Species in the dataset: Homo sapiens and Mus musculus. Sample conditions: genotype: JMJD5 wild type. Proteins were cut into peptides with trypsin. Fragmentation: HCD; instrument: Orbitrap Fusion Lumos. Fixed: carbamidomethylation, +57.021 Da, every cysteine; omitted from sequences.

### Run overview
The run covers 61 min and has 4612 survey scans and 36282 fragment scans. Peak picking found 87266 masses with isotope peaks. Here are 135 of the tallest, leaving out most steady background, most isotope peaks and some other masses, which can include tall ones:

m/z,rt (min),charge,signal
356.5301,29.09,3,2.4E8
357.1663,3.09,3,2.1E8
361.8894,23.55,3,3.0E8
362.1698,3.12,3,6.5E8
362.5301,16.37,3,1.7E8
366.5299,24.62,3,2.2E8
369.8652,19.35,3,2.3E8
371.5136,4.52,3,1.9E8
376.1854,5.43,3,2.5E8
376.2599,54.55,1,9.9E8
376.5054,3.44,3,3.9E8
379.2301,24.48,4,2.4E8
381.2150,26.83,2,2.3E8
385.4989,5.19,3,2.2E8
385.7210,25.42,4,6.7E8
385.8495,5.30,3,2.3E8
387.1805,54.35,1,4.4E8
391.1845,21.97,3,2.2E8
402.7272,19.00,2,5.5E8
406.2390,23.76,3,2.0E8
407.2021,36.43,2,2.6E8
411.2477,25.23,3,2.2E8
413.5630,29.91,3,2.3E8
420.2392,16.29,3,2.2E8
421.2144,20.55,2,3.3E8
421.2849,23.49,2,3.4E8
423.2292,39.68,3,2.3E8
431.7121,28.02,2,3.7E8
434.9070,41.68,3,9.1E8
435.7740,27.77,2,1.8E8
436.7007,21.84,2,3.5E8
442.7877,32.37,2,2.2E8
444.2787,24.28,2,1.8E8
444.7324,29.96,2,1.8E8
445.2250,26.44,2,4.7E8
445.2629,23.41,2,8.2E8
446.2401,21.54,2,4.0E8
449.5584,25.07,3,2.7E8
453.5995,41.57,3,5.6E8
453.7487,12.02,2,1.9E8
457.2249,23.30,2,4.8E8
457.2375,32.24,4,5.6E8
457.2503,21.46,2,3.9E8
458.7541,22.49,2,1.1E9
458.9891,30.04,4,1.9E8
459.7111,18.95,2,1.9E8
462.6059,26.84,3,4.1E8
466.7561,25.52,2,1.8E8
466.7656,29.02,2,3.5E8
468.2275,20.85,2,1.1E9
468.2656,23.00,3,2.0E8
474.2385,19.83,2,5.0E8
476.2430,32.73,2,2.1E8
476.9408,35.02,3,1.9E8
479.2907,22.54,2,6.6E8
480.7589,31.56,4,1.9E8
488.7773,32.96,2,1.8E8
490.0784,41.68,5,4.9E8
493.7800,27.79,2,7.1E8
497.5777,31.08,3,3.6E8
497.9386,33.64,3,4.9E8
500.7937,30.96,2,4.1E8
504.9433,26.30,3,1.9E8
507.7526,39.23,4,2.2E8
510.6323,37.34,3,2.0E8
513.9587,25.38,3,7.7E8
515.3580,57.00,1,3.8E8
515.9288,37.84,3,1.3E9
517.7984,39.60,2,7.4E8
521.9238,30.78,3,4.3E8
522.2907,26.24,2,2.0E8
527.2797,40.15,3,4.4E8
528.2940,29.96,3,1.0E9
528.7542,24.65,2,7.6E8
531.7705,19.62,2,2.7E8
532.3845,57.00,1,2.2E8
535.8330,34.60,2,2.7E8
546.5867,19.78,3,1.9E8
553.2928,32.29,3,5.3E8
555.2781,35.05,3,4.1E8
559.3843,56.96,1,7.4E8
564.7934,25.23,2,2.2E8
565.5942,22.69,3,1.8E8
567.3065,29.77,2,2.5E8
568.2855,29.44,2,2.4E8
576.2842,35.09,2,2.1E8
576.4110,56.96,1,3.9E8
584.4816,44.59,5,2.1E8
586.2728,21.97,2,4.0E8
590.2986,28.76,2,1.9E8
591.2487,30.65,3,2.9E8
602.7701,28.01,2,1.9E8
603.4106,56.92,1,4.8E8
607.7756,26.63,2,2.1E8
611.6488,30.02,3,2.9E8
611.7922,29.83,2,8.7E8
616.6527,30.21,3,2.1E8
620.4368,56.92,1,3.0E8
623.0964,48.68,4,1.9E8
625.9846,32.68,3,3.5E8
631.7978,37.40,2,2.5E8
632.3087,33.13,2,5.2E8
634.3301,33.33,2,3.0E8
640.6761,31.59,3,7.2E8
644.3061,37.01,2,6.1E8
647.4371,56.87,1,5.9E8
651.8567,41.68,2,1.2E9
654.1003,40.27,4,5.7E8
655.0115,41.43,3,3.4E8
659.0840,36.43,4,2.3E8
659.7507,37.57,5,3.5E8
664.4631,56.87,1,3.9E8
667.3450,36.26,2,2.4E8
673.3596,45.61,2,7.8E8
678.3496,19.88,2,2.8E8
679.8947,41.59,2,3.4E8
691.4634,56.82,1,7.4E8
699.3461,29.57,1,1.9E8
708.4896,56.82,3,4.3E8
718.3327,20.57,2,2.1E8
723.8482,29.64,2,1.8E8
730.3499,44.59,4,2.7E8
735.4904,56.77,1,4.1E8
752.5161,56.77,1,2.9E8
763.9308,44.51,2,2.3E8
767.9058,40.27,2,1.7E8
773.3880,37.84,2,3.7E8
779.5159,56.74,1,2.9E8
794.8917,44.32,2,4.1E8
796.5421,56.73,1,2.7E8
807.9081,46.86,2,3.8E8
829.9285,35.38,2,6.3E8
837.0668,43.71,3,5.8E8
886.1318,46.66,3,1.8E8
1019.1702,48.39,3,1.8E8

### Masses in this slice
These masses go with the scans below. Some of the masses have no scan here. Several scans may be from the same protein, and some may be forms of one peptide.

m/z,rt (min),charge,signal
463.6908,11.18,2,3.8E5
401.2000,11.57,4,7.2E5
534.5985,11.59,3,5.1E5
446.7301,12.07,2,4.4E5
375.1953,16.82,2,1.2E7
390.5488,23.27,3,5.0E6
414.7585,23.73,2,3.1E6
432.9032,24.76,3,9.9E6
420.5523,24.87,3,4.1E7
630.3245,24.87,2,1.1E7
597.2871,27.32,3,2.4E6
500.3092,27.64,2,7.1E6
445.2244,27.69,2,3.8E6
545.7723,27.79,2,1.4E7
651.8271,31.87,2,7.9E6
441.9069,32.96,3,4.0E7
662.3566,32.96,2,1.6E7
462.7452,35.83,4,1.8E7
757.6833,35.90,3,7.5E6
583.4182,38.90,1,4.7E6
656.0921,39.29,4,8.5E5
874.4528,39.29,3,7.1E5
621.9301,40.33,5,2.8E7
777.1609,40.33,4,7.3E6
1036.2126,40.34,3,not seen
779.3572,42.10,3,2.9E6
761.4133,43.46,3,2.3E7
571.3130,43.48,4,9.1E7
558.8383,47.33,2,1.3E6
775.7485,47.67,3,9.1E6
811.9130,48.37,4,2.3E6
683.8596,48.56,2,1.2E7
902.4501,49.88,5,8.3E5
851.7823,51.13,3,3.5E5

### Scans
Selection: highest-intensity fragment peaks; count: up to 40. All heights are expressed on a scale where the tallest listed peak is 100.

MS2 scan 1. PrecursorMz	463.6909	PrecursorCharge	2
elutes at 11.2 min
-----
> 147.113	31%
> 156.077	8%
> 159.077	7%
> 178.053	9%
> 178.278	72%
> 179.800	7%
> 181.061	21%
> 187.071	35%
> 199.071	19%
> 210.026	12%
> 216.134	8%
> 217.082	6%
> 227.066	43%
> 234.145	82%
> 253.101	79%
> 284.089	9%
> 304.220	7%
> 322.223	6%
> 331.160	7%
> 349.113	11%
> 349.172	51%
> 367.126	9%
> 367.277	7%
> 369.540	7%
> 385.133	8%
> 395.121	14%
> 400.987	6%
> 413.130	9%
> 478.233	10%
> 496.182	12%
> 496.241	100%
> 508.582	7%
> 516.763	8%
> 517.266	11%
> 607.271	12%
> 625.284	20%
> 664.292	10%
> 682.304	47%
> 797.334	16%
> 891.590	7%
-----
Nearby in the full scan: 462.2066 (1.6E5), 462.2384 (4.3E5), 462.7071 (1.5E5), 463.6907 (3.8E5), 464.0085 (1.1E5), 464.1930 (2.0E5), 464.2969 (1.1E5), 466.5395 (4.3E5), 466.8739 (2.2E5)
Best hit: EDGEFDSK (confidence 0.99)
Protein: BRCA1-associated RING domain protein 1 (BARD1, Q99728)
Fragment ions: y1 (147.11), y2 (234.15), y3 (349.17), y4 (496.24), y5 (625.28), y6 (682.30), y7 (797.33), y2-H2O (216.13), y3-H2O (331.16), y4-H2O (478.23), y5-H2O (607.27), y6-H2O (664.29), b2-H2O (227.07), b3-H2O (284.09), b4-H2O (413.13), a2 (217.08), int(GE-CO) (159.08), int(GE) (187.07)

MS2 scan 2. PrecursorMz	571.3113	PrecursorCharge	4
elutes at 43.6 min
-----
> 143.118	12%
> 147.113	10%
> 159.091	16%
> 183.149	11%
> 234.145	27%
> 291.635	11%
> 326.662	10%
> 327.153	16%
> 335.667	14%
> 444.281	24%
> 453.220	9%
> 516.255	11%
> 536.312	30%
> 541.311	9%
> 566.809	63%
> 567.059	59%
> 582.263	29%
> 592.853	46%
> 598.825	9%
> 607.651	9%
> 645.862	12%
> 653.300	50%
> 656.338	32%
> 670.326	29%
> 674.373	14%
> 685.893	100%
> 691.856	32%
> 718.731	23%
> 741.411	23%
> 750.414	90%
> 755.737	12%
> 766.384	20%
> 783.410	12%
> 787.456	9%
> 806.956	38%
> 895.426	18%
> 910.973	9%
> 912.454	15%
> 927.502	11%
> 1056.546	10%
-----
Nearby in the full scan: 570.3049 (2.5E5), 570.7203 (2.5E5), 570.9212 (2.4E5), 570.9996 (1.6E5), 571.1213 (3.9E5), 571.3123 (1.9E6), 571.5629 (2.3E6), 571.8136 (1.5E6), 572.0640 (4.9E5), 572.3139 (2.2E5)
Best hit: QGRQEALEWLIRETQPISK (confidence 0.99)
Protein: Xaa-Pro aminopeptidase 1 (XPNPEP1, Q9NQW7)
Fragment ions: y1 (147.11), y2 (234.15), y4 (444.28), y9(2+) (536.31), y10(2+) (592.85), y11(2+) (685.89), y12(2+) (750.41), y13(2+) (806.96), y18(3+) (718.73), b6 (670.33), b6(2+) (335.67), b7 (783.41), b8 (912.45), y12-H2O(2+) (741.41), b4-NH3 (453.22), b5-NH3 (582.26), b5-NH3(2+) (291.64), b6-NH3 (653.30), b6-H2O(2+) (326.66), b6-NH3(2+) (327.15), b7-NH3 (766.38), b8-NH3 (895.43), b15-H2O(2+) (910.97), parent-H2O(4+) (566.81), parent-NH3(4+) (567.06), W immonium (159.09)

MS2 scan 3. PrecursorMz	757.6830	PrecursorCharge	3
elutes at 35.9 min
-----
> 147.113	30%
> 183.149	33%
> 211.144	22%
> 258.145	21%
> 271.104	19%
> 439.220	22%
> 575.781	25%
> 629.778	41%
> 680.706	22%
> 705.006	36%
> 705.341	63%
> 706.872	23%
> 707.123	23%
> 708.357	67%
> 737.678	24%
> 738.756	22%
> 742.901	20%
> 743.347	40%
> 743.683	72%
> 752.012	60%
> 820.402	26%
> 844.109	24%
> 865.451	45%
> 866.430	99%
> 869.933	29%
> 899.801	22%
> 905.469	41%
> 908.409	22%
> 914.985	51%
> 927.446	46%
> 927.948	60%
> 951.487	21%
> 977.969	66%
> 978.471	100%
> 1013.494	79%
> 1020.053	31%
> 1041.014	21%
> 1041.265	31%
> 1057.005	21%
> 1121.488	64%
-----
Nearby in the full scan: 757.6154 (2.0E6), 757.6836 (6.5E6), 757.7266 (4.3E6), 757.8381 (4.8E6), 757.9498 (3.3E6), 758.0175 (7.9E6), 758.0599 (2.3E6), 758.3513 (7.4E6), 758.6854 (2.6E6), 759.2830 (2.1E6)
Best hit: (carb)-DGTTDVTRTMHFGTPTAYEK (confidence 0.60)
Protein: Xaa-Pro aminopeptidase 1 (XPNPEP1, Q9NQW7), if the peptide is right
Fragment ions: y1 (147.11), y3 (439.22), y6 (708.36), y8 (866.43), y9 (1013.49), y10(2+) (575.78), y14(2+) (820.40), y15(2+) (869.93), y16(2+) (927.45), y17(2+) (977.97), y19(2+) (1057.01), y19(3+) (705.01), b10 (1121.49), b11(2+) (629.78), y2-H2O (258.15), b17-NH3(2+) (908.41), parent-NH3(3+) (752.01), y19(3+) iso1 (705.34), y16(2+) iso1 (927.95), y17(2+) iso1 (978.47)

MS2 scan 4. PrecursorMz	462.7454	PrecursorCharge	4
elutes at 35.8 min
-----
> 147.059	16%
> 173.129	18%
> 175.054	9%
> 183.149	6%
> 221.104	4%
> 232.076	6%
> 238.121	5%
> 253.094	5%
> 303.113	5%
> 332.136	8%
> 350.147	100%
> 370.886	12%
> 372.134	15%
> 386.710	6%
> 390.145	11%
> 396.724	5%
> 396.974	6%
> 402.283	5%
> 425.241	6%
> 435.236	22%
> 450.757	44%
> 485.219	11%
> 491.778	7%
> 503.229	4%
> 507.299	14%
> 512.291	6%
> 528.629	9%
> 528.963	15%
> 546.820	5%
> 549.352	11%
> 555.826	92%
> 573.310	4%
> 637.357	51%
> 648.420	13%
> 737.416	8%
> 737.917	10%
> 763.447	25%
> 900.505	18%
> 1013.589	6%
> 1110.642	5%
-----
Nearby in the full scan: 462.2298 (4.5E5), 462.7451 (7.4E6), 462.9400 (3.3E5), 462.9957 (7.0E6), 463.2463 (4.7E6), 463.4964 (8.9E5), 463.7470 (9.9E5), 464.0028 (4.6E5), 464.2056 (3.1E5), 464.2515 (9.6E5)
Best hit: no confident match

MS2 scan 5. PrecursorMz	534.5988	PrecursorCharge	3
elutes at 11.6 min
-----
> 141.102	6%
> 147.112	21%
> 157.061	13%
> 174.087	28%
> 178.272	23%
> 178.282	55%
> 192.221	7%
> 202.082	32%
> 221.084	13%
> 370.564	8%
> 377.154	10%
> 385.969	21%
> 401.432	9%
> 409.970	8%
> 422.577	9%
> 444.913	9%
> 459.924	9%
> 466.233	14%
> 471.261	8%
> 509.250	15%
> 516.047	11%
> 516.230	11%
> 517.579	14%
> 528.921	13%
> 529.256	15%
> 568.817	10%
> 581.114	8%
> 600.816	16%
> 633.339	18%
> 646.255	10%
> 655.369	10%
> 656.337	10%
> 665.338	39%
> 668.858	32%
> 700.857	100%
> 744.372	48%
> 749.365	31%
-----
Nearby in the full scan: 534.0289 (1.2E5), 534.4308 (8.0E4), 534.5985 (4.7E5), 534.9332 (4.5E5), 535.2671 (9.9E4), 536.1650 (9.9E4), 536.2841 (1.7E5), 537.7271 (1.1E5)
Best hit: NSAESEGM(ox)RRAHIK (confidence 0.90)
Protein: Xaa-Pro aminopeptidase 1 (XPNPEP1, Q9NQW7)
Fragment ions: y1 (147.11), y10(2+) (600.82), y11(2+) (665.34), y12(2+) (700.86), y13(2+) (744.37), b2 (202.08), y10-CH4SO(2+) (568.82), y11-CH4SO(2+) (633.34), y11-H2O(2+) (656.34), y12-CH4SO(2+) (668.86), a2 (174.09), parent-NH3(3+) (528.92), parent-NH3(3+) iso1 (529.26)

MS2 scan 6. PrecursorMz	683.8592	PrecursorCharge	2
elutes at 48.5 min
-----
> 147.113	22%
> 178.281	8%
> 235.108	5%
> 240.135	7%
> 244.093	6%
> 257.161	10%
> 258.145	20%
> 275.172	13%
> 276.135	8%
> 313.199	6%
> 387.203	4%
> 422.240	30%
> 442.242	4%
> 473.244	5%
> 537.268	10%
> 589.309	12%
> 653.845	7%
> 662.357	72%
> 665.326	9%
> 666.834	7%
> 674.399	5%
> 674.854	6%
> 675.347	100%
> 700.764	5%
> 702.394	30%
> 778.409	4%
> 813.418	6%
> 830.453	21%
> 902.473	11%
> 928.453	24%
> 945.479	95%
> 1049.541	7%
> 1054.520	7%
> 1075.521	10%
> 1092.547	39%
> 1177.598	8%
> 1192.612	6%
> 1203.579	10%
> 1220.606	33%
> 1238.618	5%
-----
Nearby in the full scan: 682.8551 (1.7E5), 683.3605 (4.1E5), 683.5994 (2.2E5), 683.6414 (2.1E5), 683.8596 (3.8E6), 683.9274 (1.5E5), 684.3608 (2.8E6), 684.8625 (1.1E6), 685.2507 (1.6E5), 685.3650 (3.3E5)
Best hit: (carb)-IREFIQDFQK (confidence 0.85)
Protein: GTPase-activating protein and VPS9 domain-containing protein 1 (GAPVD1, Q14C86)
Fragment ions: y1 (147.11), y2 (275.17), y3 (422.24), y4 (537.27), y5 (665.33), y6 (778.41), y8 (1054.52), b2 (313.20), b3 (442.24), b4 (589.31), b5 (702.39), b6 (830.45), b7 (945.48), b7(2+) (473.24), b8 (1092.55), b9 (1220.61), y2-H2O (257.16), y2-NH3 (258.15), y9-H2O (1192.61), b7-NH3 (928.45), b8-NH3 (1075.52), b9-NH3 (1203.58), a5 (674.40), parent-H2O(2+) (674.85), parent-NH3(2+) (675.35), int(QD) (244.09), int(FQ) (276.14)

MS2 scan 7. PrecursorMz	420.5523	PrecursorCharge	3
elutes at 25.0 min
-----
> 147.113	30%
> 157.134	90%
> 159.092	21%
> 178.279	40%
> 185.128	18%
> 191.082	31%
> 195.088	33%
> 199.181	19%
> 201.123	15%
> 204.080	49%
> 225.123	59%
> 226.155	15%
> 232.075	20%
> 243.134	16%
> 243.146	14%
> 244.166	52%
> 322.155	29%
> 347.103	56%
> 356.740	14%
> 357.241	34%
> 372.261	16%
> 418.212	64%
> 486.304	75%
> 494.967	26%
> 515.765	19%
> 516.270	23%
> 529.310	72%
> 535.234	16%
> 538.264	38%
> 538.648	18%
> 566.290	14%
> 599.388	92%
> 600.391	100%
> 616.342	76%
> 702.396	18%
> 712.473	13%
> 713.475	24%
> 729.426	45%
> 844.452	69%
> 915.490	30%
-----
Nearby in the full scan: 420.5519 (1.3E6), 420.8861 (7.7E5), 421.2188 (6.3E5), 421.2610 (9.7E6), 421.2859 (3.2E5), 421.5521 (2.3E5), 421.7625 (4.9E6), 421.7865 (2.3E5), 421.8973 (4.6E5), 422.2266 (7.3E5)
Best hit: ALCADLSPREK (confidence 0.99)
Protein: Xaa-Pro aminopeptidase 1 (XPNPEP1, Q9NQW7)
Fragment ions: y1 (147.11), y4 (529.31), y5 (616.34), y6 (729.43), y7 (844.45), y8 (915.49), y9(2+) (538.26), b2 (185.13), a2 (157.13), int(CAD) (347.10)

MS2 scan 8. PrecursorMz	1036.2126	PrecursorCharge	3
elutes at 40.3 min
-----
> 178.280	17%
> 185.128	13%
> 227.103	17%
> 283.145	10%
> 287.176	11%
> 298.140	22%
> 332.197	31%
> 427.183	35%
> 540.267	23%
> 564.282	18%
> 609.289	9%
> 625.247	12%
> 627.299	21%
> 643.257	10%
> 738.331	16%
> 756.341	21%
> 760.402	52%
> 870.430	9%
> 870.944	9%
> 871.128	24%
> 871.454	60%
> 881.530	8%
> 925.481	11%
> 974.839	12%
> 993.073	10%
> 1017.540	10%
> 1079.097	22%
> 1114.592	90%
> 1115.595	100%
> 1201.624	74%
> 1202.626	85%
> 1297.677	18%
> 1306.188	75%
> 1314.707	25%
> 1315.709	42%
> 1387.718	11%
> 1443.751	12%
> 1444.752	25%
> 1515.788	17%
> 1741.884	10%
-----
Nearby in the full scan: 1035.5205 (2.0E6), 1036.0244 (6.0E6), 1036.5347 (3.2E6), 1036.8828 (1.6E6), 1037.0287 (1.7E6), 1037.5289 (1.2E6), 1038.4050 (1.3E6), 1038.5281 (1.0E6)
Best hit: LAFYPNQDGDILRDQVLHEHIQRLSK via the M+1 peak (confidence 0.60)
Protein: GTPase-activating protein and VPS9 domain-containing protein 1 (GAPVD1, Q14C86), if the peptide is right
Fragment ions: y7 (881.53), y16(2+) (993.07), y18(2+) (1079.10), y22(2+) (1306.19), y23(2+) (1387.72), y23(3+) (925.48), b2 (185.13), b3 (332.20), y22-NH3(2+) (1297.68)

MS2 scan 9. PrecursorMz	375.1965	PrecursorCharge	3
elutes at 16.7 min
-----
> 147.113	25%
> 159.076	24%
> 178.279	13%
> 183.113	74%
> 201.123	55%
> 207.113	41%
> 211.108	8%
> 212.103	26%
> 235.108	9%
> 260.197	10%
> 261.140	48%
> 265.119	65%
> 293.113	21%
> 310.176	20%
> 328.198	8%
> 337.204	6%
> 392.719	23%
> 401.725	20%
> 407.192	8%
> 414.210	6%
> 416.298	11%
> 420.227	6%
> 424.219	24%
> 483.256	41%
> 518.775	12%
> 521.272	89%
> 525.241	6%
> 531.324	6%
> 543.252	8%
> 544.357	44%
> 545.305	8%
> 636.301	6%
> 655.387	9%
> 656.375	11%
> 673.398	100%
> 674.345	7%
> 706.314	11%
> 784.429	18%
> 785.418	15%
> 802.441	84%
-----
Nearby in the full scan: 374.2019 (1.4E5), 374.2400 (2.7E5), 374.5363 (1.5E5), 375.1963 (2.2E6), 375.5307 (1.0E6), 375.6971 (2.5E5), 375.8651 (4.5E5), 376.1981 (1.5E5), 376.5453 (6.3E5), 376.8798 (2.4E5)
Best hit: SAYEEQRIK (confidence 0.99)
Protein: Eukaryotic translation initiation factor 3 subunit A (EIF3A, Q14152)
Fragment ions: y1 (147.11), y2 (260.20), y3 (416.30), y4 (544.36), y5 (673.40), y5(2+) (337.20), y6 (802.44), y6(2+) (401.73), y7(2+) (483.26), y8(2+) (518.78), b2 (159.08), y5-H2O (655.39), y5-NH3 (656.38), y5-H2O(2+) (328.20), y6-H2O (784.43), y6-NH3 (785.42), y6-H2O(2+) (392.72), int(AY-CO) (207.11), int(AY) (235.11), int(YE-CO) (265.12), int(YE) (293.11), int(EQR) (414.21), int(EEQR) (543.25)

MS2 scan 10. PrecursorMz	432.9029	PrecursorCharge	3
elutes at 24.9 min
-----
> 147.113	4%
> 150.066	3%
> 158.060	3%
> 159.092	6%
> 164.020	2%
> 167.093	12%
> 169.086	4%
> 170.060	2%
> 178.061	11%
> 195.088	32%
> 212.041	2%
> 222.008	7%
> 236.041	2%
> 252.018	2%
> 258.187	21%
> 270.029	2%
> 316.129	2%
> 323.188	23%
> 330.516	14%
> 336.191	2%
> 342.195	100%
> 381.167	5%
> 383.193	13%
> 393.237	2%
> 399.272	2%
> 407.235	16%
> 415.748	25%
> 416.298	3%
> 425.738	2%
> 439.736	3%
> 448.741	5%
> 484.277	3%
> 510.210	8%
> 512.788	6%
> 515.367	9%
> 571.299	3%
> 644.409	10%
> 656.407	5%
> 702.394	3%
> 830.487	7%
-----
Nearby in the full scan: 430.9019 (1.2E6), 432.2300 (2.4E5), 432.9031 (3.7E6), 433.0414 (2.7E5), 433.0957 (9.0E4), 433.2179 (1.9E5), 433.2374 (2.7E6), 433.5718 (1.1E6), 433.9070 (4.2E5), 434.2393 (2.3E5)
Best hit: not identified

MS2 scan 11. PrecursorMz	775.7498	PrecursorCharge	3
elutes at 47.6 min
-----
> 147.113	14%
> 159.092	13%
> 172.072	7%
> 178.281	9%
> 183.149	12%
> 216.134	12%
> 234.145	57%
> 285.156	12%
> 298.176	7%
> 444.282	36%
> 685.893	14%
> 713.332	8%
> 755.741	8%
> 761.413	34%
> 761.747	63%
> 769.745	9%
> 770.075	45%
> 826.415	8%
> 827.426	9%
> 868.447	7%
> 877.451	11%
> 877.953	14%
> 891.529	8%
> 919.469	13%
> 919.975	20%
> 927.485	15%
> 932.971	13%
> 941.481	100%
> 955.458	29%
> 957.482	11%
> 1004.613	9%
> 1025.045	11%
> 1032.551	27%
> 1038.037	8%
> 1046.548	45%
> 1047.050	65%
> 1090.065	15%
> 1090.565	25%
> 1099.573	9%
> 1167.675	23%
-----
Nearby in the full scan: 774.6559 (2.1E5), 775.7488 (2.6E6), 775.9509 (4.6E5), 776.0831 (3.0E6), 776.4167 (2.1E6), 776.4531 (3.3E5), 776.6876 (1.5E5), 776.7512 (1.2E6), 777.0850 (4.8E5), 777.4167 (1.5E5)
Best hit: (carb)-QGRQEALEWLIRETQPISK (confidence 0.30)
Protein: Xaa-Pro aminopeptidase 1 (XPNPEP1, Q9NQW7), if the peptide is right
Fragment ions: y1 (147.11), y2 (234.15), y4 (444.28), y11(2+) (685.89), b1 (172.07), b6 (713.33), b7 (826.42), b8 (955.46), b14(2+) (877.45), b15(2+) (941.48), b17(2+) (1046.55), b18(2+) (1090.07), y2-H2O (216.13), y10-NH3 (1167.68), b14-H2O(2+) (868.45), b15-NH3(2+) (932.97), b17-NH3(2+) (1038.04), parent-H2O(3+) (769.75), parent-NH3(3+) (770.08), int(PIS) (298.18), W immonium (159.09), b14(2+) iso1 (877.95), b17(2+) iso1 (1047.05), b18(2+) iso1 (1090.57)

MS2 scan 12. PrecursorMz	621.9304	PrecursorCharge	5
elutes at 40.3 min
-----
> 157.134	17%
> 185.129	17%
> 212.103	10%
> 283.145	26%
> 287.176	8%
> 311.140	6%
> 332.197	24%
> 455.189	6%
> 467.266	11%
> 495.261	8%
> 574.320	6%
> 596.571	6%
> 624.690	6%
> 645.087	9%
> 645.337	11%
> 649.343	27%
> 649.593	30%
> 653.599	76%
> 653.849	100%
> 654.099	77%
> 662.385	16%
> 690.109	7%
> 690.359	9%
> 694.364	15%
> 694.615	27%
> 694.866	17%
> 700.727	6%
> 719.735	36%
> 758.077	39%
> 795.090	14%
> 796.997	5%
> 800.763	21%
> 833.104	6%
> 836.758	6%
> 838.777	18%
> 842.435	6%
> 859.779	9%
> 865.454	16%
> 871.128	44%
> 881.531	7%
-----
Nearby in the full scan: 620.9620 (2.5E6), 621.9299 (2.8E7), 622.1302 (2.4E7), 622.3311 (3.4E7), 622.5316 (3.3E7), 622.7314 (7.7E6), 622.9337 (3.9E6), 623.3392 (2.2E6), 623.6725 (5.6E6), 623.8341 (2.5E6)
Best hit: LAFYPNQDGDILRDQVLHEHIQRLSK (confidence 0.90)
Protein: GTPase-activating protein and VPS9 domain-containing protein 1 (GAPVD1, Q14C86)
Fragment ions: y7 (881.53), y9(2+) (574.32), y15(3+) (624.69), y16(3+) (662.39), y17(3+) (700.73), y18(3+) (719.74), y19(3+) (758.08), y20(3+) (800.76), y21(3+) (838.78), y22(3+) (871.13), b2 (185.13), b3 (332.20), b4 (495.26), a2 (157.13), a4 (467.27), int(PNQD) (455.19)

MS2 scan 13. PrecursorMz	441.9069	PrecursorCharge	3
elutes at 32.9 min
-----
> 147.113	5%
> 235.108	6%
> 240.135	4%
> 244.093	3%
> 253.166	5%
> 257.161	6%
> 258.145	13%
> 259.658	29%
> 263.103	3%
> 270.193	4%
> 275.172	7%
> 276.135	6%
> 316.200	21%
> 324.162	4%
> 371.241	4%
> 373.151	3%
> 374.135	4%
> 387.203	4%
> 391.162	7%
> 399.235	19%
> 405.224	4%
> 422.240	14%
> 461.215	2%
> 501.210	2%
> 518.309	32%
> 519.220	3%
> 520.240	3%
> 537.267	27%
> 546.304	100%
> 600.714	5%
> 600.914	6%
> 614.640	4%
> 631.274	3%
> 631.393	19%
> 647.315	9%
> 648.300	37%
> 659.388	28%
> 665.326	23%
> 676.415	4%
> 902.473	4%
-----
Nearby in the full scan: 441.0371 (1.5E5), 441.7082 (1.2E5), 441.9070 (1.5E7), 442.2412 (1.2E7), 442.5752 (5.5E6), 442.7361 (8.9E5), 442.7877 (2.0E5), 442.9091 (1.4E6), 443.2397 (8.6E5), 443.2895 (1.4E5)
Compared with scan 6, the neutral mass is about 43.00 Da lighter. Shared peaks include scan 6's y1, y2, y3, y4 and y5. Moved by the same mass: scan 6's b2 to 270.19, b3 to 399.24, b4 to 546.30, b5 to 659.39, b7 to 902.47.
Best hit: IREFIQDFQK (confidence 0.99)
Protein: GTPase-activating protein and VPS9 domain-containing protein 1 (GAPVD1, Q14C86)
Fragment ions: y1 (147.11), y2 (275.17), y3 (422.24), y4 (537.27), y5 (665.33), b2 (270.19), b3 (399.24), b4 (546.30), b5 (659.39), b7 (902.47), y2-H2O (257.16), y2-NH3 (258.15), y4-NH3 (520.24), y5-H2O (647.32), y5-NH3 (648.30), y5-H2O(2+) (324.16), b2-NH3 (253.17), a3 (371.24), a4 (518.31), a5 (631.39), int(DF-CO) (235.11), int(QD) (244.09), int(DF) (263.10), int(FQ) (276.14), int(QDF) (391.16), int(QDFQ) (519.22)

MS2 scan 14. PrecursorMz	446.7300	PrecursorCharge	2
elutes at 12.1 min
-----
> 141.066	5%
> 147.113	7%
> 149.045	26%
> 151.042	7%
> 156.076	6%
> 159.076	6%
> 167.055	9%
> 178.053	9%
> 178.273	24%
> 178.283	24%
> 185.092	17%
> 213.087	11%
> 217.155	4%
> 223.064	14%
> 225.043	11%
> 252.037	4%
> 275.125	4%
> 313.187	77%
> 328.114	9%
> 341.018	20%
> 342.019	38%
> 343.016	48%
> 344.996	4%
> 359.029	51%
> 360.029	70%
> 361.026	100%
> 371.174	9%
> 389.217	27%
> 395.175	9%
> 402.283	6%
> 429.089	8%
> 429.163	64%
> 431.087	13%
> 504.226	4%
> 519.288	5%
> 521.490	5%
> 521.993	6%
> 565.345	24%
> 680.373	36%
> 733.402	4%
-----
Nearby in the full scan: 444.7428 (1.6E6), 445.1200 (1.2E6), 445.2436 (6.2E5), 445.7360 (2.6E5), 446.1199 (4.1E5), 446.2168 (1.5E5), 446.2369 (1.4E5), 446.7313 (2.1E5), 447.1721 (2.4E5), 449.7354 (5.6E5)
Best hit: DPDYVRK (confidence 0.98)
Protein: Vascular endothelial growth factor receptor 3 (FLT4, P35916) (or a close relative)
Fragment ions: y1 (147.11), y3 (402.28), y4 (565.35), y5 (680.37), y6(2+) (389.22), b2 (213.09), b3 (328.11), a2 (185.09)

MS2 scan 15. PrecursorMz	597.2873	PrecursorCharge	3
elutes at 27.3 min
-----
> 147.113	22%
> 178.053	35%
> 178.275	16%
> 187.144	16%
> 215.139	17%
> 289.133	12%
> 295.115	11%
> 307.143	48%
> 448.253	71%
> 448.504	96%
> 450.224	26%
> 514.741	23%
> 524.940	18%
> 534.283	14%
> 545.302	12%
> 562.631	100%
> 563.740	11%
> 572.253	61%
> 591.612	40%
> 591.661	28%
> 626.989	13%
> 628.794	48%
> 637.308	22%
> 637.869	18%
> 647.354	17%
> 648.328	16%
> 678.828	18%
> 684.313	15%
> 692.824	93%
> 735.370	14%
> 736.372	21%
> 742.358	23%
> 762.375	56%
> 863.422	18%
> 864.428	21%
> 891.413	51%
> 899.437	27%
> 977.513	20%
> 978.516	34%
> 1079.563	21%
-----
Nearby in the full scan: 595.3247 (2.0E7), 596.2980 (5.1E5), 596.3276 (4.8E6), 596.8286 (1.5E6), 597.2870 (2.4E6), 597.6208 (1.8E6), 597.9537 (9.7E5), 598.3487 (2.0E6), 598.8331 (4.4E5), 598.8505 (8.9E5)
Best hit: RMFVNNEHDLQVCK (confidence 0.99)
Protein: AP2-associated protein kinase 1 (AAK1, Q2M2I8)
Fragment ions: y1 (147.11), y2 (307.14), y5 (647.35), y7 (899.44), y7(2+) (450.22), b4 (534.28), b5 (648.33), b6 (762.38), b7 (891.41), b8(2+) (514.74), b9(2+) (572.25), b10(2+) (628.79), b11(2+) (692.82), b12(2+) (742.36), y2-H2O (289.13), b9-NH3(2+) (563.74), b11-NH3(2+) (684.31), a7 (863.42), parent-NH3(3+) (591.61)

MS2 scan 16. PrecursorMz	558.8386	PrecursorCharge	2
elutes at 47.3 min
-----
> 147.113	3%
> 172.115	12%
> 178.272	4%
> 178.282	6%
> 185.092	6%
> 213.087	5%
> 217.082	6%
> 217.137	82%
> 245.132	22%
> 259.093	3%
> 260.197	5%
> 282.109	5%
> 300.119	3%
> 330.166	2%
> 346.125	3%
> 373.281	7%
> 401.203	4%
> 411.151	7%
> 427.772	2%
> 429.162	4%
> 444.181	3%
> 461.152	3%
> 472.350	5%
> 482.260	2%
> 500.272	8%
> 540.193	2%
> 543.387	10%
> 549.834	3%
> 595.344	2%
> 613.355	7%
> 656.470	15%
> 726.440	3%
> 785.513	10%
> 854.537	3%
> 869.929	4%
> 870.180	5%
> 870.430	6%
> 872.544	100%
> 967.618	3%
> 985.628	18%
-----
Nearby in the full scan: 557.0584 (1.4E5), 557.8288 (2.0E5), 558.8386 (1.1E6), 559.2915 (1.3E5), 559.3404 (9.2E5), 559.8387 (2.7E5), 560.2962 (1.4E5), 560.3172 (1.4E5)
Best hit: MLSELAVILK (confidence 0.99)
Protein: BRCA1-associated RING domain protein 1 (BARD1, Q99728)
Fragment ions: y1 (147.11), y2 (260.20), y3 (373.28), y4 (472.35), y5 (543.39), y6 (656.47), y7 (785.51), y8 (872.54), y9 (985.63), b2 (245.13), y8-H2O (854.54), y8-H2O(2+) (427.77), y9-H2O (967.62), a2 (217.14), parent-H2O(2+) (549.83), int(SE) (217.08), int(LSE) (330.17), int(SELA) (401.20)

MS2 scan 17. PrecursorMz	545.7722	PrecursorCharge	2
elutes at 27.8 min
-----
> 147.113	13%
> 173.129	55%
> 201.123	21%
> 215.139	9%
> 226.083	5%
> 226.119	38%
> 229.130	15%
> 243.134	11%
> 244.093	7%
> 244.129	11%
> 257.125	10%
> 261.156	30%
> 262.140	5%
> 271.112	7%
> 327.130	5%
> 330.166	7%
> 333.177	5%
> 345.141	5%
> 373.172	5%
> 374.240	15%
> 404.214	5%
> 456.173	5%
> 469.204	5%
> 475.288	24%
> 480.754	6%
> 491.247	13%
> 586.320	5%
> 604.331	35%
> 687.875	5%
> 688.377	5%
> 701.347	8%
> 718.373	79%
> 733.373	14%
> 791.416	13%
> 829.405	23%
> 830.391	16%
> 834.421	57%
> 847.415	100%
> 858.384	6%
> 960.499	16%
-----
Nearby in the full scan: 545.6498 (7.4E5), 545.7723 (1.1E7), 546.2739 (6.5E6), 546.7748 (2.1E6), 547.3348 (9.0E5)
Best hit: (carb)-GGVTEISAADK (confidence 0.80)
Protein: Xaa-Pro aminopeptidase 1 (XPNPEP1, Q9NQW7), if the peptide is right
Fragment ions: y1 (147.11), y2 (262.14), y3 (333.18), y4 (404.21), y5 (491.25), y6 (604.33), y7 (733.37), y8 (834.42), b3 (257.13), b9 (829.41), y2-H2O (244.13), y6-H2O (586.32), b5-H2O (469.20), a3 (229.13), int(VTE) (330.17), int(SAAD) (345.14)

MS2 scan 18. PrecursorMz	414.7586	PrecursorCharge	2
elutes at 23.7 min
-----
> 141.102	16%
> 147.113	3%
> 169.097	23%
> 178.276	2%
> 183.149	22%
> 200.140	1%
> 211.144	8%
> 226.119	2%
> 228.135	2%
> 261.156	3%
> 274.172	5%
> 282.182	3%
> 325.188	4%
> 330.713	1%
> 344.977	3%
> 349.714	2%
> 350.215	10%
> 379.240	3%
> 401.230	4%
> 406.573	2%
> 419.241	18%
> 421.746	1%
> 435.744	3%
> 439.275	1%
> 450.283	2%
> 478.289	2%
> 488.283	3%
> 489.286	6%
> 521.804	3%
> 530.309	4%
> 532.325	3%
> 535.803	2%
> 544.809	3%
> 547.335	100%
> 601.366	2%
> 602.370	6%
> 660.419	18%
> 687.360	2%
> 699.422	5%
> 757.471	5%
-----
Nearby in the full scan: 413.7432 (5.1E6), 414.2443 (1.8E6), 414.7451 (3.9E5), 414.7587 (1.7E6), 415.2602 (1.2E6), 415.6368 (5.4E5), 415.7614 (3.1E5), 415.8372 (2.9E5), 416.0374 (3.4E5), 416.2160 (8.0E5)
Best hit: APIPFRK (confidence 0.99)
Protein: GTPase-activating protein and VPS9 domain-containing protein 1 (GAPVD1, Q14C86)
Fragment ions: y1 (147.11), y3 (450.28), y4 (547.34), y4(2+) (274.17), y5 (660.42), y5(2+) (330.71), y6 (757.47), b2 (169.10), b3 (282.18), y4-NH3 (530.31), a2 (141.10), int(PI-CO) (183.15), int(PI) (211.14), int(PFR) (401.23)

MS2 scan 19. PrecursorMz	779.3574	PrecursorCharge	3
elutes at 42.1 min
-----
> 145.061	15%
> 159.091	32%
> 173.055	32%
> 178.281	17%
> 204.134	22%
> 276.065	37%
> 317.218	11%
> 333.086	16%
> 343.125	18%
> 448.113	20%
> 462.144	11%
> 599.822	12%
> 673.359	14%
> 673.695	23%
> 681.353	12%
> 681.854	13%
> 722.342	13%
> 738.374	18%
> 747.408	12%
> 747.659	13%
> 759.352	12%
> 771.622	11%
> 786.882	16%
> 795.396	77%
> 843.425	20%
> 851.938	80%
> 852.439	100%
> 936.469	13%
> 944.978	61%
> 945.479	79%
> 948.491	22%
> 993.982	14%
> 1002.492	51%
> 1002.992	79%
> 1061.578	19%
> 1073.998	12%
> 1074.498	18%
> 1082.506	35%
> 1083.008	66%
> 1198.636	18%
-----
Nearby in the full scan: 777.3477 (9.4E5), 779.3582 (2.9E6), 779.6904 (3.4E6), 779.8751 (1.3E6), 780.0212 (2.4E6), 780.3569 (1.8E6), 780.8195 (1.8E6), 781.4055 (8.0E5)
Best hit: (carb)-ECDWLNNYHLTCRDVIGK (confidence 0.90)
Protein: Xaa-Pro aminopeptidase 1 (XPNPEP1, Q9NQW7)
Fragment ions: y2 (204.13), y3 (317.22), y8 (948.49), y9 (1061.58), y10 (1198.64), y10(2+) (599.82), y11(2+) (681.35), y12(2+) (738.37), y13(2+) (795.40), y14(2+) (851.94), y15(2+) (944.98), y16(2+) (1002.49), y17(2+) (1082.51), b1 (173.06), b2 (333.09), b3 (448.11), y13-NH3(2+) (786.88), y14-NH3(2+) (843.43), y15-NH3(2+) (936.47), y16-NH3(2+) (993.98), y17-NH3(2+) (1074.00), a1 (145.06), int(CD) (276.07), int(CDW) (462.14), W immonium (159.09), y11(2+) iso1 (681.85), y14(2+) iso1 (852.44), y15(2+) iso1 (945.48), y16(2+) iso1 (1002.99), y17-NH3(2+) iso1 (1074.50), y17(2+) iso1 (1083.01)

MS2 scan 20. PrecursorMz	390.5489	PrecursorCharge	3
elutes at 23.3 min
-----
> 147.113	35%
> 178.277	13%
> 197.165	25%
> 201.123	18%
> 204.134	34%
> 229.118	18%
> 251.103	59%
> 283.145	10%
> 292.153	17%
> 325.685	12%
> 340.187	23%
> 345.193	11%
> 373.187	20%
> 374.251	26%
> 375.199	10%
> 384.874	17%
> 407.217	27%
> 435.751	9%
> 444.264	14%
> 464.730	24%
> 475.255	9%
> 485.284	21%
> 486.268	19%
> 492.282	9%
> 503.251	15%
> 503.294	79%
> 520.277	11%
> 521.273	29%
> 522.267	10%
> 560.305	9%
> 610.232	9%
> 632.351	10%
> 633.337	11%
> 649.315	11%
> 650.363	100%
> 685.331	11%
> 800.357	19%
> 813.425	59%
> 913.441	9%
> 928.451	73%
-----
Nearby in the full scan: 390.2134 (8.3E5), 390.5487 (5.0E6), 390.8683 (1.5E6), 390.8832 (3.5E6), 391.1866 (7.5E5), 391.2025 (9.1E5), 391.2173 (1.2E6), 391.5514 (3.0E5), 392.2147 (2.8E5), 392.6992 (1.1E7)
Best hit: KIDYFERAK (confidence 0.99)
Protein: Eukaryotic translation initiation factor 3 subunit A (EIF3A, Q14152)
Fragment ions: y1 (147.11), y3 (374.25), y4 (503.29), y5 (650.36), y5(2+) (325.69), y6 (813.43), y6(2+) (407.22), y7 (928.45), y7(2+) (464.73), y8(2+) (521.27), b4 (520.28), y2-NH3 (201.12), y4-H2O (485.28), y4-NH3 (486.27), y5-H2O (632.35), y5-NH3 (633.34), b3-NH3 (340.19), b4-NH3 (503.25), a4 (492.28), parent-NH3(3+) (384.87), int(ID) (229.12)

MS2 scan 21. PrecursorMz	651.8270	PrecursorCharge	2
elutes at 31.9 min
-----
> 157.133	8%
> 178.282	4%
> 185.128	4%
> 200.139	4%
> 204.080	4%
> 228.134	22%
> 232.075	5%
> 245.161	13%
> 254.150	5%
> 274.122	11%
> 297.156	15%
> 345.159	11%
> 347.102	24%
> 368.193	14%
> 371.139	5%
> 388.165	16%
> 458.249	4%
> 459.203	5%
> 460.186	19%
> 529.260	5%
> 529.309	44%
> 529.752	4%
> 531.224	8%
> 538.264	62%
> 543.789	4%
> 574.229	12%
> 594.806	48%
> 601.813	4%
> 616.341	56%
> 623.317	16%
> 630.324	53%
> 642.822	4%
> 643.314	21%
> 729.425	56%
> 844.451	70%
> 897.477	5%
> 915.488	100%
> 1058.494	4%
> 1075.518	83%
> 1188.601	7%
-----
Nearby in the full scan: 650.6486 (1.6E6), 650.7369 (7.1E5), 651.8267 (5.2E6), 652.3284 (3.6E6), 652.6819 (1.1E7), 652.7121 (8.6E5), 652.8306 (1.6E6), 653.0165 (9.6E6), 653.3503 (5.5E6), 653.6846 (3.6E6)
Relative to scan 7, the neutral mass is about 43.00 Da heavier. The peaks in common include that scan's y4, y5, y6, y7, y8 and y9(2+). Shifted by that mass: that scan's b2 to 228.13.
Best hit: (carb)-ALCADLSPREK (confidence 0.85)
Protein: Xaa-Pro aminopeptidase 1 (XPNPEP1, Q9NQW7)
Fragment ions: y4 (529.31), y5 (616.34), y6 (729.43), y7 (844.45), y8 (915.49), y8(2+) (458.25), y9 (1075.52), y9(2+) (538.26), y10 (1188.60), y10(2+) (594.81), b2 (228.13), b3 (388.17), b4 (459.20), b5 (574.23), y8-H2O (897.48), y9-NH3 (1058.49), y9-H2O(2+) (529.26), y9-NH3(2+) (529.75), a2 (200.14), parent-H2O(2+) (642.82), parent-NH3(2+) (643.31), int(CA-CO) (204.08), int(CA) (232.08), int(LC) (274.12), int(LCA) (345.16), int(CAD) (347.10), int(LCAD) (460.19)

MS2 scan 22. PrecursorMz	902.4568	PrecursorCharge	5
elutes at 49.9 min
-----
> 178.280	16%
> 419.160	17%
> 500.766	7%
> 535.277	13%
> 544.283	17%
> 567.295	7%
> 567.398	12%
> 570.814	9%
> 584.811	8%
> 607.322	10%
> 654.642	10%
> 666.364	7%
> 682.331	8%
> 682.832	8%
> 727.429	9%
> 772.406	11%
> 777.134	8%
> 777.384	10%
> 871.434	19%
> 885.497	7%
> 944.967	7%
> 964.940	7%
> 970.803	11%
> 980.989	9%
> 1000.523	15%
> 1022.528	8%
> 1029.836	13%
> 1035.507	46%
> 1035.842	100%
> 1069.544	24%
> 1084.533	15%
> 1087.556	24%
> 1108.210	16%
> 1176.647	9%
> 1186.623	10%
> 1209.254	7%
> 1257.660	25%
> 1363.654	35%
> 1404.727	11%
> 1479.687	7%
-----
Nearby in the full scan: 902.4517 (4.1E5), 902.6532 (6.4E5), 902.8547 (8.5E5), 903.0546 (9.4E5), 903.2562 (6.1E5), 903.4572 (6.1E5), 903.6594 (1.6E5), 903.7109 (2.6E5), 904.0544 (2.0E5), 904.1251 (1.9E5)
Best hit: LRLALCSADSVAFPVLTHSTRNGLPDHTDPEDNEIVCFLK (confidence 0.90)
Protein: GTPase-activating protein and VPS9 domain-containing protein 1 (GAPVD1, Q14C86)
Fragment ions: y4 (567.30), y5 (666.36), y8 (1022.53), y11 (1363.65), y11(2+) (682.33), y16(2+) (964.94), y27(3+) (1035.51), y28(3+) (1084.53), y29(3+) (1108.21), b5 (567.40), b6 (727.43), b8 (885.50), b9 (1000.52), b9(2+) (500.77), b10 (1087.56), b10(2+) (544.28), b11 (1186.62), b12 (1257.66), b13 (1404.73), b10-H2O (1069.54), b10-H2O(2+) (535.28), b11-H2O(2+) (584.81), y11(2+) iso1 (682.83), y27(3+) iso1 (1035.84)

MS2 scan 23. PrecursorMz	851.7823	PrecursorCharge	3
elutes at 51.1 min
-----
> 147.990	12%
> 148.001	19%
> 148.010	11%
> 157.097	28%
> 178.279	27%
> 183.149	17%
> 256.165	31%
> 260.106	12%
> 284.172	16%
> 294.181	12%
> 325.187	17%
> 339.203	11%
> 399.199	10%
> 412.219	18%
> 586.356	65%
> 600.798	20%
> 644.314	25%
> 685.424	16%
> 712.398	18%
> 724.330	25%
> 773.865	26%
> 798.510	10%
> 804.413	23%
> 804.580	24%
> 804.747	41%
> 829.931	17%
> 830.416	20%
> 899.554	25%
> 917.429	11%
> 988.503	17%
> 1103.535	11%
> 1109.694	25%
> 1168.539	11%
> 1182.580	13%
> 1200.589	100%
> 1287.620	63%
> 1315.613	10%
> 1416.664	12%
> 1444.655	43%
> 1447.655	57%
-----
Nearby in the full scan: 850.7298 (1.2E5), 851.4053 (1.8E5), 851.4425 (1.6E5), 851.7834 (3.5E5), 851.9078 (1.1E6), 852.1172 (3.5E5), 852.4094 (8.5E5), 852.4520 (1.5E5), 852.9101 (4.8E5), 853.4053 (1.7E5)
Best hit: YN(deam)FNNRGSLTFEPLTLVPIQTK (confidence 0.55); YNFNN(deam)RGSLTFEPLTLVPIQTK (confidence 0.20); YNFN(deam)NRGSLTFEPLTLVPIQTK (confidence 0.10)
Too few site-determining ions to place the modification firmly.
Protein: Xaa-Pro aminopeptidase 1 (XPNPEP1, Q9NQW7)
Fragment ions, taking the likeliest candidate: y5 (586.36), y6 (685.42), y7 (798.51), y8 (899.55), y10 (1109.69), b10 (1168.54), b11 (1315.61), b12 (1444.66), a11 (1287.62), a12 (1416.66), int(PIQ) (339.20)

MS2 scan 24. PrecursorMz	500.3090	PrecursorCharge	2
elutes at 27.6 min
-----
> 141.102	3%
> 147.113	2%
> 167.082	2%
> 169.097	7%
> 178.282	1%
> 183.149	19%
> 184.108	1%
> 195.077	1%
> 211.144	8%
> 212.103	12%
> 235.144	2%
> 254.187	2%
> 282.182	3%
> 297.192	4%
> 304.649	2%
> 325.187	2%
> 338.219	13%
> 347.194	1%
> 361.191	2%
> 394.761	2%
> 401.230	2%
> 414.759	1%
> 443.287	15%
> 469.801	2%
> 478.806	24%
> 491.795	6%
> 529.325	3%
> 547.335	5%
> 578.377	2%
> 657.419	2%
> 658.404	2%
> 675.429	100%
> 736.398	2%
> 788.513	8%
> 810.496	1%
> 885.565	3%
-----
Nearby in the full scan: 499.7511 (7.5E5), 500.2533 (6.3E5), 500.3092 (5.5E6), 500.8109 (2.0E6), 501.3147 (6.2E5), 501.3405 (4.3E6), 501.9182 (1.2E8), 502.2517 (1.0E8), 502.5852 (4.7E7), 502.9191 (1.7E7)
Best hit: (carb)-APIPFRKK (confidence 0.85)
Protein: GTPase-activating protein and VPS9 domain-containing protein 1 (GAPVD1, Q14C86)
Fragment ions: y1 (147.11), y4 (578.38), y5 (675.43), y5(2+) (338.22), y6 (788.51), y6(2+) (394.76), y7 (885.57), y7(2+) (443.29), b2 (212.10), b3 (325.19), y5-NH3 (658.40), a2 (184.11), a3 (297.19), parent-NH3(2+) (491.80), int(PI-CO) (183.15), int(PI) (211.14), int(PFR) (401.23), int(PFRK) (529.33)

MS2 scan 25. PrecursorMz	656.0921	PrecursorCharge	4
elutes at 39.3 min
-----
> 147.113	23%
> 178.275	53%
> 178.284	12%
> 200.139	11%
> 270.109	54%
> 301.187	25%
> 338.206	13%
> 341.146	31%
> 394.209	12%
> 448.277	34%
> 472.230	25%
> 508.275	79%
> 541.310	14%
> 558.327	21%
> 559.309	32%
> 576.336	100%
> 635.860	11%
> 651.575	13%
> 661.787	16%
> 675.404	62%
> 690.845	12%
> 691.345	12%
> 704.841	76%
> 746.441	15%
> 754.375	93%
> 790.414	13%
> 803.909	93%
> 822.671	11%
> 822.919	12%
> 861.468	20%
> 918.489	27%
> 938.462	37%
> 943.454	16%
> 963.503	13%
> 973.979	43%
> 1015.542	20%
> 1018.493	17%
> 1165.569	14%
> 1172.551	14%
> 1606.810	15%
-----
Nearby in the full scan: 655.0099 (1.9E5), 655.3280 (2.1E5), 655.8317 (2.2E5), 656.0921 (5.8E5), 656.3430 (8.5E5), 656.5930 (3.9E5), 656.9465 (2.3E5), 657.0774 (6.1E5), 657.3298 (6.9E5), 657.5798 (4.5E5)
Best hit: KYTEFDSTVTHVVVPGDAVQSTLK (confidence 0.90)
Protein: BRCA1-associated RING domain protein 1 (BARD1, Q99728)
Fragment ions: y1 (147.11), y4 (448.28), y5 (576.34), y6 (675.40), y6(2+) (338.21), y7 (746.44), y8 (861.47), y9 (918.49), y10 (1015.54), y10(2+) (508.28), b10 (1172.55), b12(2+) (704.84), b13(2+) (754.38), b14 (1606.81), b14(2+) (803.91), b17(2+) (938.46), b18(2+) (973.98), y5-H2O (558.33), y5-NH3 (559.31), int(PGD) (270.11), int(PGDA) (341.15)

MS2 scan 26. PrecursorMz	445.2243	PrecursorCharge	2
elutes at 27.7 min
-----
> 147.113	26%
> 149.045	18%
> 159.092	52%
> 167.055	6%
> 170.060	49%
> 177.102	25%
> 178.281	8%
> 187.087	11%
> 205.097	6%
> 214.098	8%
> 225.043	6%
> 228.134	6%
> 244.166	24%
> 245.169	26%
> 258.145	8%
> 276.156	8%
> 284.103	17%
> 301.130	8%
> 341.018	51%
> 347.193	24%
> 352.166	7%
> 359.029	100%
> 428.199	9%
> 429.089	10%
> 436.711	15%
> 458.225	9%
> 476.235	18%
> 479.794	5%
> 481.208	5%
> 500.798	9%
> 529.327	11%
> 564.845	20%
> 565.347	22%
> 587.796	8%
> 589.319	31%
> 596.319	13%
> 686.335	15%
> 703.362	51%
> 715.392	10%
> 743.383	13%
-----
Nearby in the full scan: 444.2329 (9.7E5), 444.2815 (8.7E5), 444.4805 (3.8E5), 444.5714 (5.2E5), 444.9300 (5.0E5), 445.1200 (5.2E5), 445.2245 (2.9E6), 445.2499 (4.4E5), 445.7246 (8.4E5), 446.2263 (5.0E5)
Best hit: WNLEAEK (confidence 0.99)
Protein: BRCA1-associated RING domain protein 1 (BARD1, Q99728)
Fragment ions: y1 (147.11), y2 (276.16), y3 (347.19), y4 (476.24), y5 (589.32), y6 (703.36), b2 (301.13), y2-H2O (258.15), y4-H2O (458.23), y6-NH3 (686.34), b2-NH3 (284.10), parent-NH3(2+) (436.71), W immonium (159.09)

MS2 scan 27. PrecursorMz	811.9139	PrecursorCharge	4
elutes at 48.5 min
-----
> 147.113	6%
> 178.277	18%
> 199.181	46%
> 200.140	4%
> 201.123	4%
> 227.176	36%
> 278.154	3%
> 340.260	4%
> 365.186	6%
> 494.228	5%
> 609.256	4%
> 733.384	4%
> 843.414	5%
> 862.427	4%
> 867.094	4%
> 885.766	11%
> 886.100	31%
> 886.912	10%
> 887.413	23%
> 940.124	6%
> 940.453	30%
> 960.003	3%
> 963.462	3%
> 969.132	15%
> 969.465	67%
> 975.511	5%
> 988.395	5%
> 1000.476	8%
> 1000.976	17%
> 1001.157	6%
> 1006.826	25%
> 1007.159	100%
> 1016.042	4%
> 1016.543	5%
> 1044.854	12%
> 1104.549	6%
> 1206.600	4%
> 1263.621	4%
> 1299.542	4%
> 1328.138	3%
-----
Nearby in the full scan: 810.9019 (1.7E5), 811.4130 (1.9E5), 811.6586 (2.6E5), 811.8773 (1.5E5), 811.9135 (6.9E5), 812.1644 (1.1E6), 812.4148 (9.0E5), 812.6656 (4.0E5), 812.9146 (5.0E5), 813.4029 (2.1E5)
Best hit: LLLSYGASRNAVNIFGLRPVDYTDDESMK (confidence 0.90)
Protein: BRCA1-associated RING domain protein 1 (BARD1, Q99728)
Fragment ions: y1 (147.11), y2 (278.15), y3 (365.19), y4 (494.23), y5 (609.26), y8 (988.40), y11 (1299.54), y15(2+) (886.91), y17(2+) (1000.48), y24(2+) (1328.14), y24(3+) (885.77), y25(3+) (940.12), y26(3+) (969.13), y27(3+) (1006.83), b2 (227.18), b3 (340.26), a2 (199.18), y24(3+) iso1 (886.10), y17(2+) iso1 (1000.98)

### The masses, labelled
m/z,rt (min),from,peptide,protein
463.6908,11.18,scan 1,EDGEFDSK,BARD1
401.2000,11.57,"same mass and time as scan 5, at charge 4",NSAESEGM(ox)RRAHIK,XPNPEP1
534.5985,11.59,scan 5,NSAESEGM(ox)RRAHIK,XPNPEP1
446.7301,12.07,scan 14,DPDYVRK,FLT4 (or a close relative)
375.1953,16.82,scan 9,SAYEEQRIK,EIF3A
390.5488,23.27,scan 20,KIDYFERAK,EIF3A
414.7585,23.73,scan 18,APIPFRK,GAPVD1
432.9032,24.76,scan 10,no label,-
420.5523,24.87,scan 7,ALCADLSPREK,XPNPEP1
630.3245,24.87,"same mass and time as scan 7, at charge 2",ALCADLSPREK,XPNPEP1
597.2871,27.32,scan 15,RMFVNNEHDLQVCK,AAK1
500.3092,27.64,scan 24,(carb)-APIPFRKK,GAPVD1
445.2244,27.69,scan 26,WNLEAEK,BARD1
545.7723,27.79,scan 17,(carb)-GGVTEISAADK (uncertain),"XPNPEP1, if the peptide is right"
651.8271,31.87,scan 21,(carb)-ALCADLSPREK,XPNPEP1
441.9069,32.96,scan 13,IREFIQDFQK,GAPVD1
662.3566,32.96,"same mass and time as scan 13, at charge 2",IREFIQDFQK,GAPVD1
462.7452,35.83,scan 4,no label,-
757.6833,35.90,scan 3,(carb)-DGTTDVTRTMHFGTPTAYEK (uncertain),"XPNPEP1, if the peptide is right"
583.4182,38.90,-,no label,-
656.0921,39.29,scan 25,KYTEFDSTVTHVVVPGDAVQSTLK,BARD1
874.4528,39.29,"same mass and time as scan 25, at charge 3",KYTEFDSTVTHVVVPGDAVQSTLK,BARD1
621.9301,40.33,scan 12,LAFYPNQDGDILRDQVLHEHIQRLSK,GAPVD1
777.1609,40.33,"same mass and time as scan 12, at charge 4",LAFYPNQDGDILRDQVLHEHIQRLSK,GAPVD1
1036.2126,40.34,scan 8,LAFYPNQDGDILRDQVLHEHIQRLSK via the M+1 peak (uncertain),"GAPVD1, if the peptide is right"
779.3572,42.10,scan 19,(carb)-ECDWLNNYHLTCRDVIGK,XPNPEP1
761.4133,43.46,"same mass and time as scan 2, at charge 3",QGRQEALEWLIRETQPISK,XPNPEP1
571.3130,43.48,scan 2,QGRQEALEWLIRETQPISK,XPNPEP1
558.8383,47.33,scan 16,MLSELAVILK,BARD1
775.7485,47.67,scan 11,(carb)-QGRQEALEWLIRETQPISK (only a guess),"XPNPEP1, if the peptide is right"
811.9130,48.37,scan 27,LLLSYGASRNAVNIFGLRPVDYTDDESMK,BARD1
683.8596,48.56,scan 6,(carb)-IREFIQDFQK,GAPVD1
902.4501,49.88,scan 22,LRLALCSADSVAFPVLTHSTRNGLPDHTDPEDNEIVCFLK,GAPVD1
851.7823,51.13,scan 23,YN(deam)FNNRGSLTFEPLTLVPIQTK (site uncertain),XPNPEP1

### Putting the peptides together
- Scans 1, 16, 25, 26 and 27: 5 peptides of BRCA1-associated RING domain protein 1 (BARD1, Q99728). These scans cover residues 218-232, 512-540, 584-593 and 596-619 of its 777 residues.
- Scans 2, 5, 7, 19, 21 and 23: 5 peptides of Xaa-Pro aminopeptidase 1 (XPNPEP1, Q9NQW7). These scans cover residues 277-287, 323-336, 549-570, 581-598 and 603-621 of its 623 residues. Scans 3, 11 and 17 may belong here too.
- Scans 6, 12, 13, 18, 22 and 24: 5 peptides of GTPase-activating protein and VPS9 domain-containing protein 1 (GAPVD1, Q14C86). These scans cover residues 989-996, 1124-1163, 1265-1274 and 1328-1353 of its 1478 residues. Scan 8 may belong here too.
- Scans 9 and 20: 2 peptides of Eukaryotic translation initiation factor 3 subunit A (EIF3A, Q14152). These scans cover residues 694-702 and 712-720 of its 1382 residues.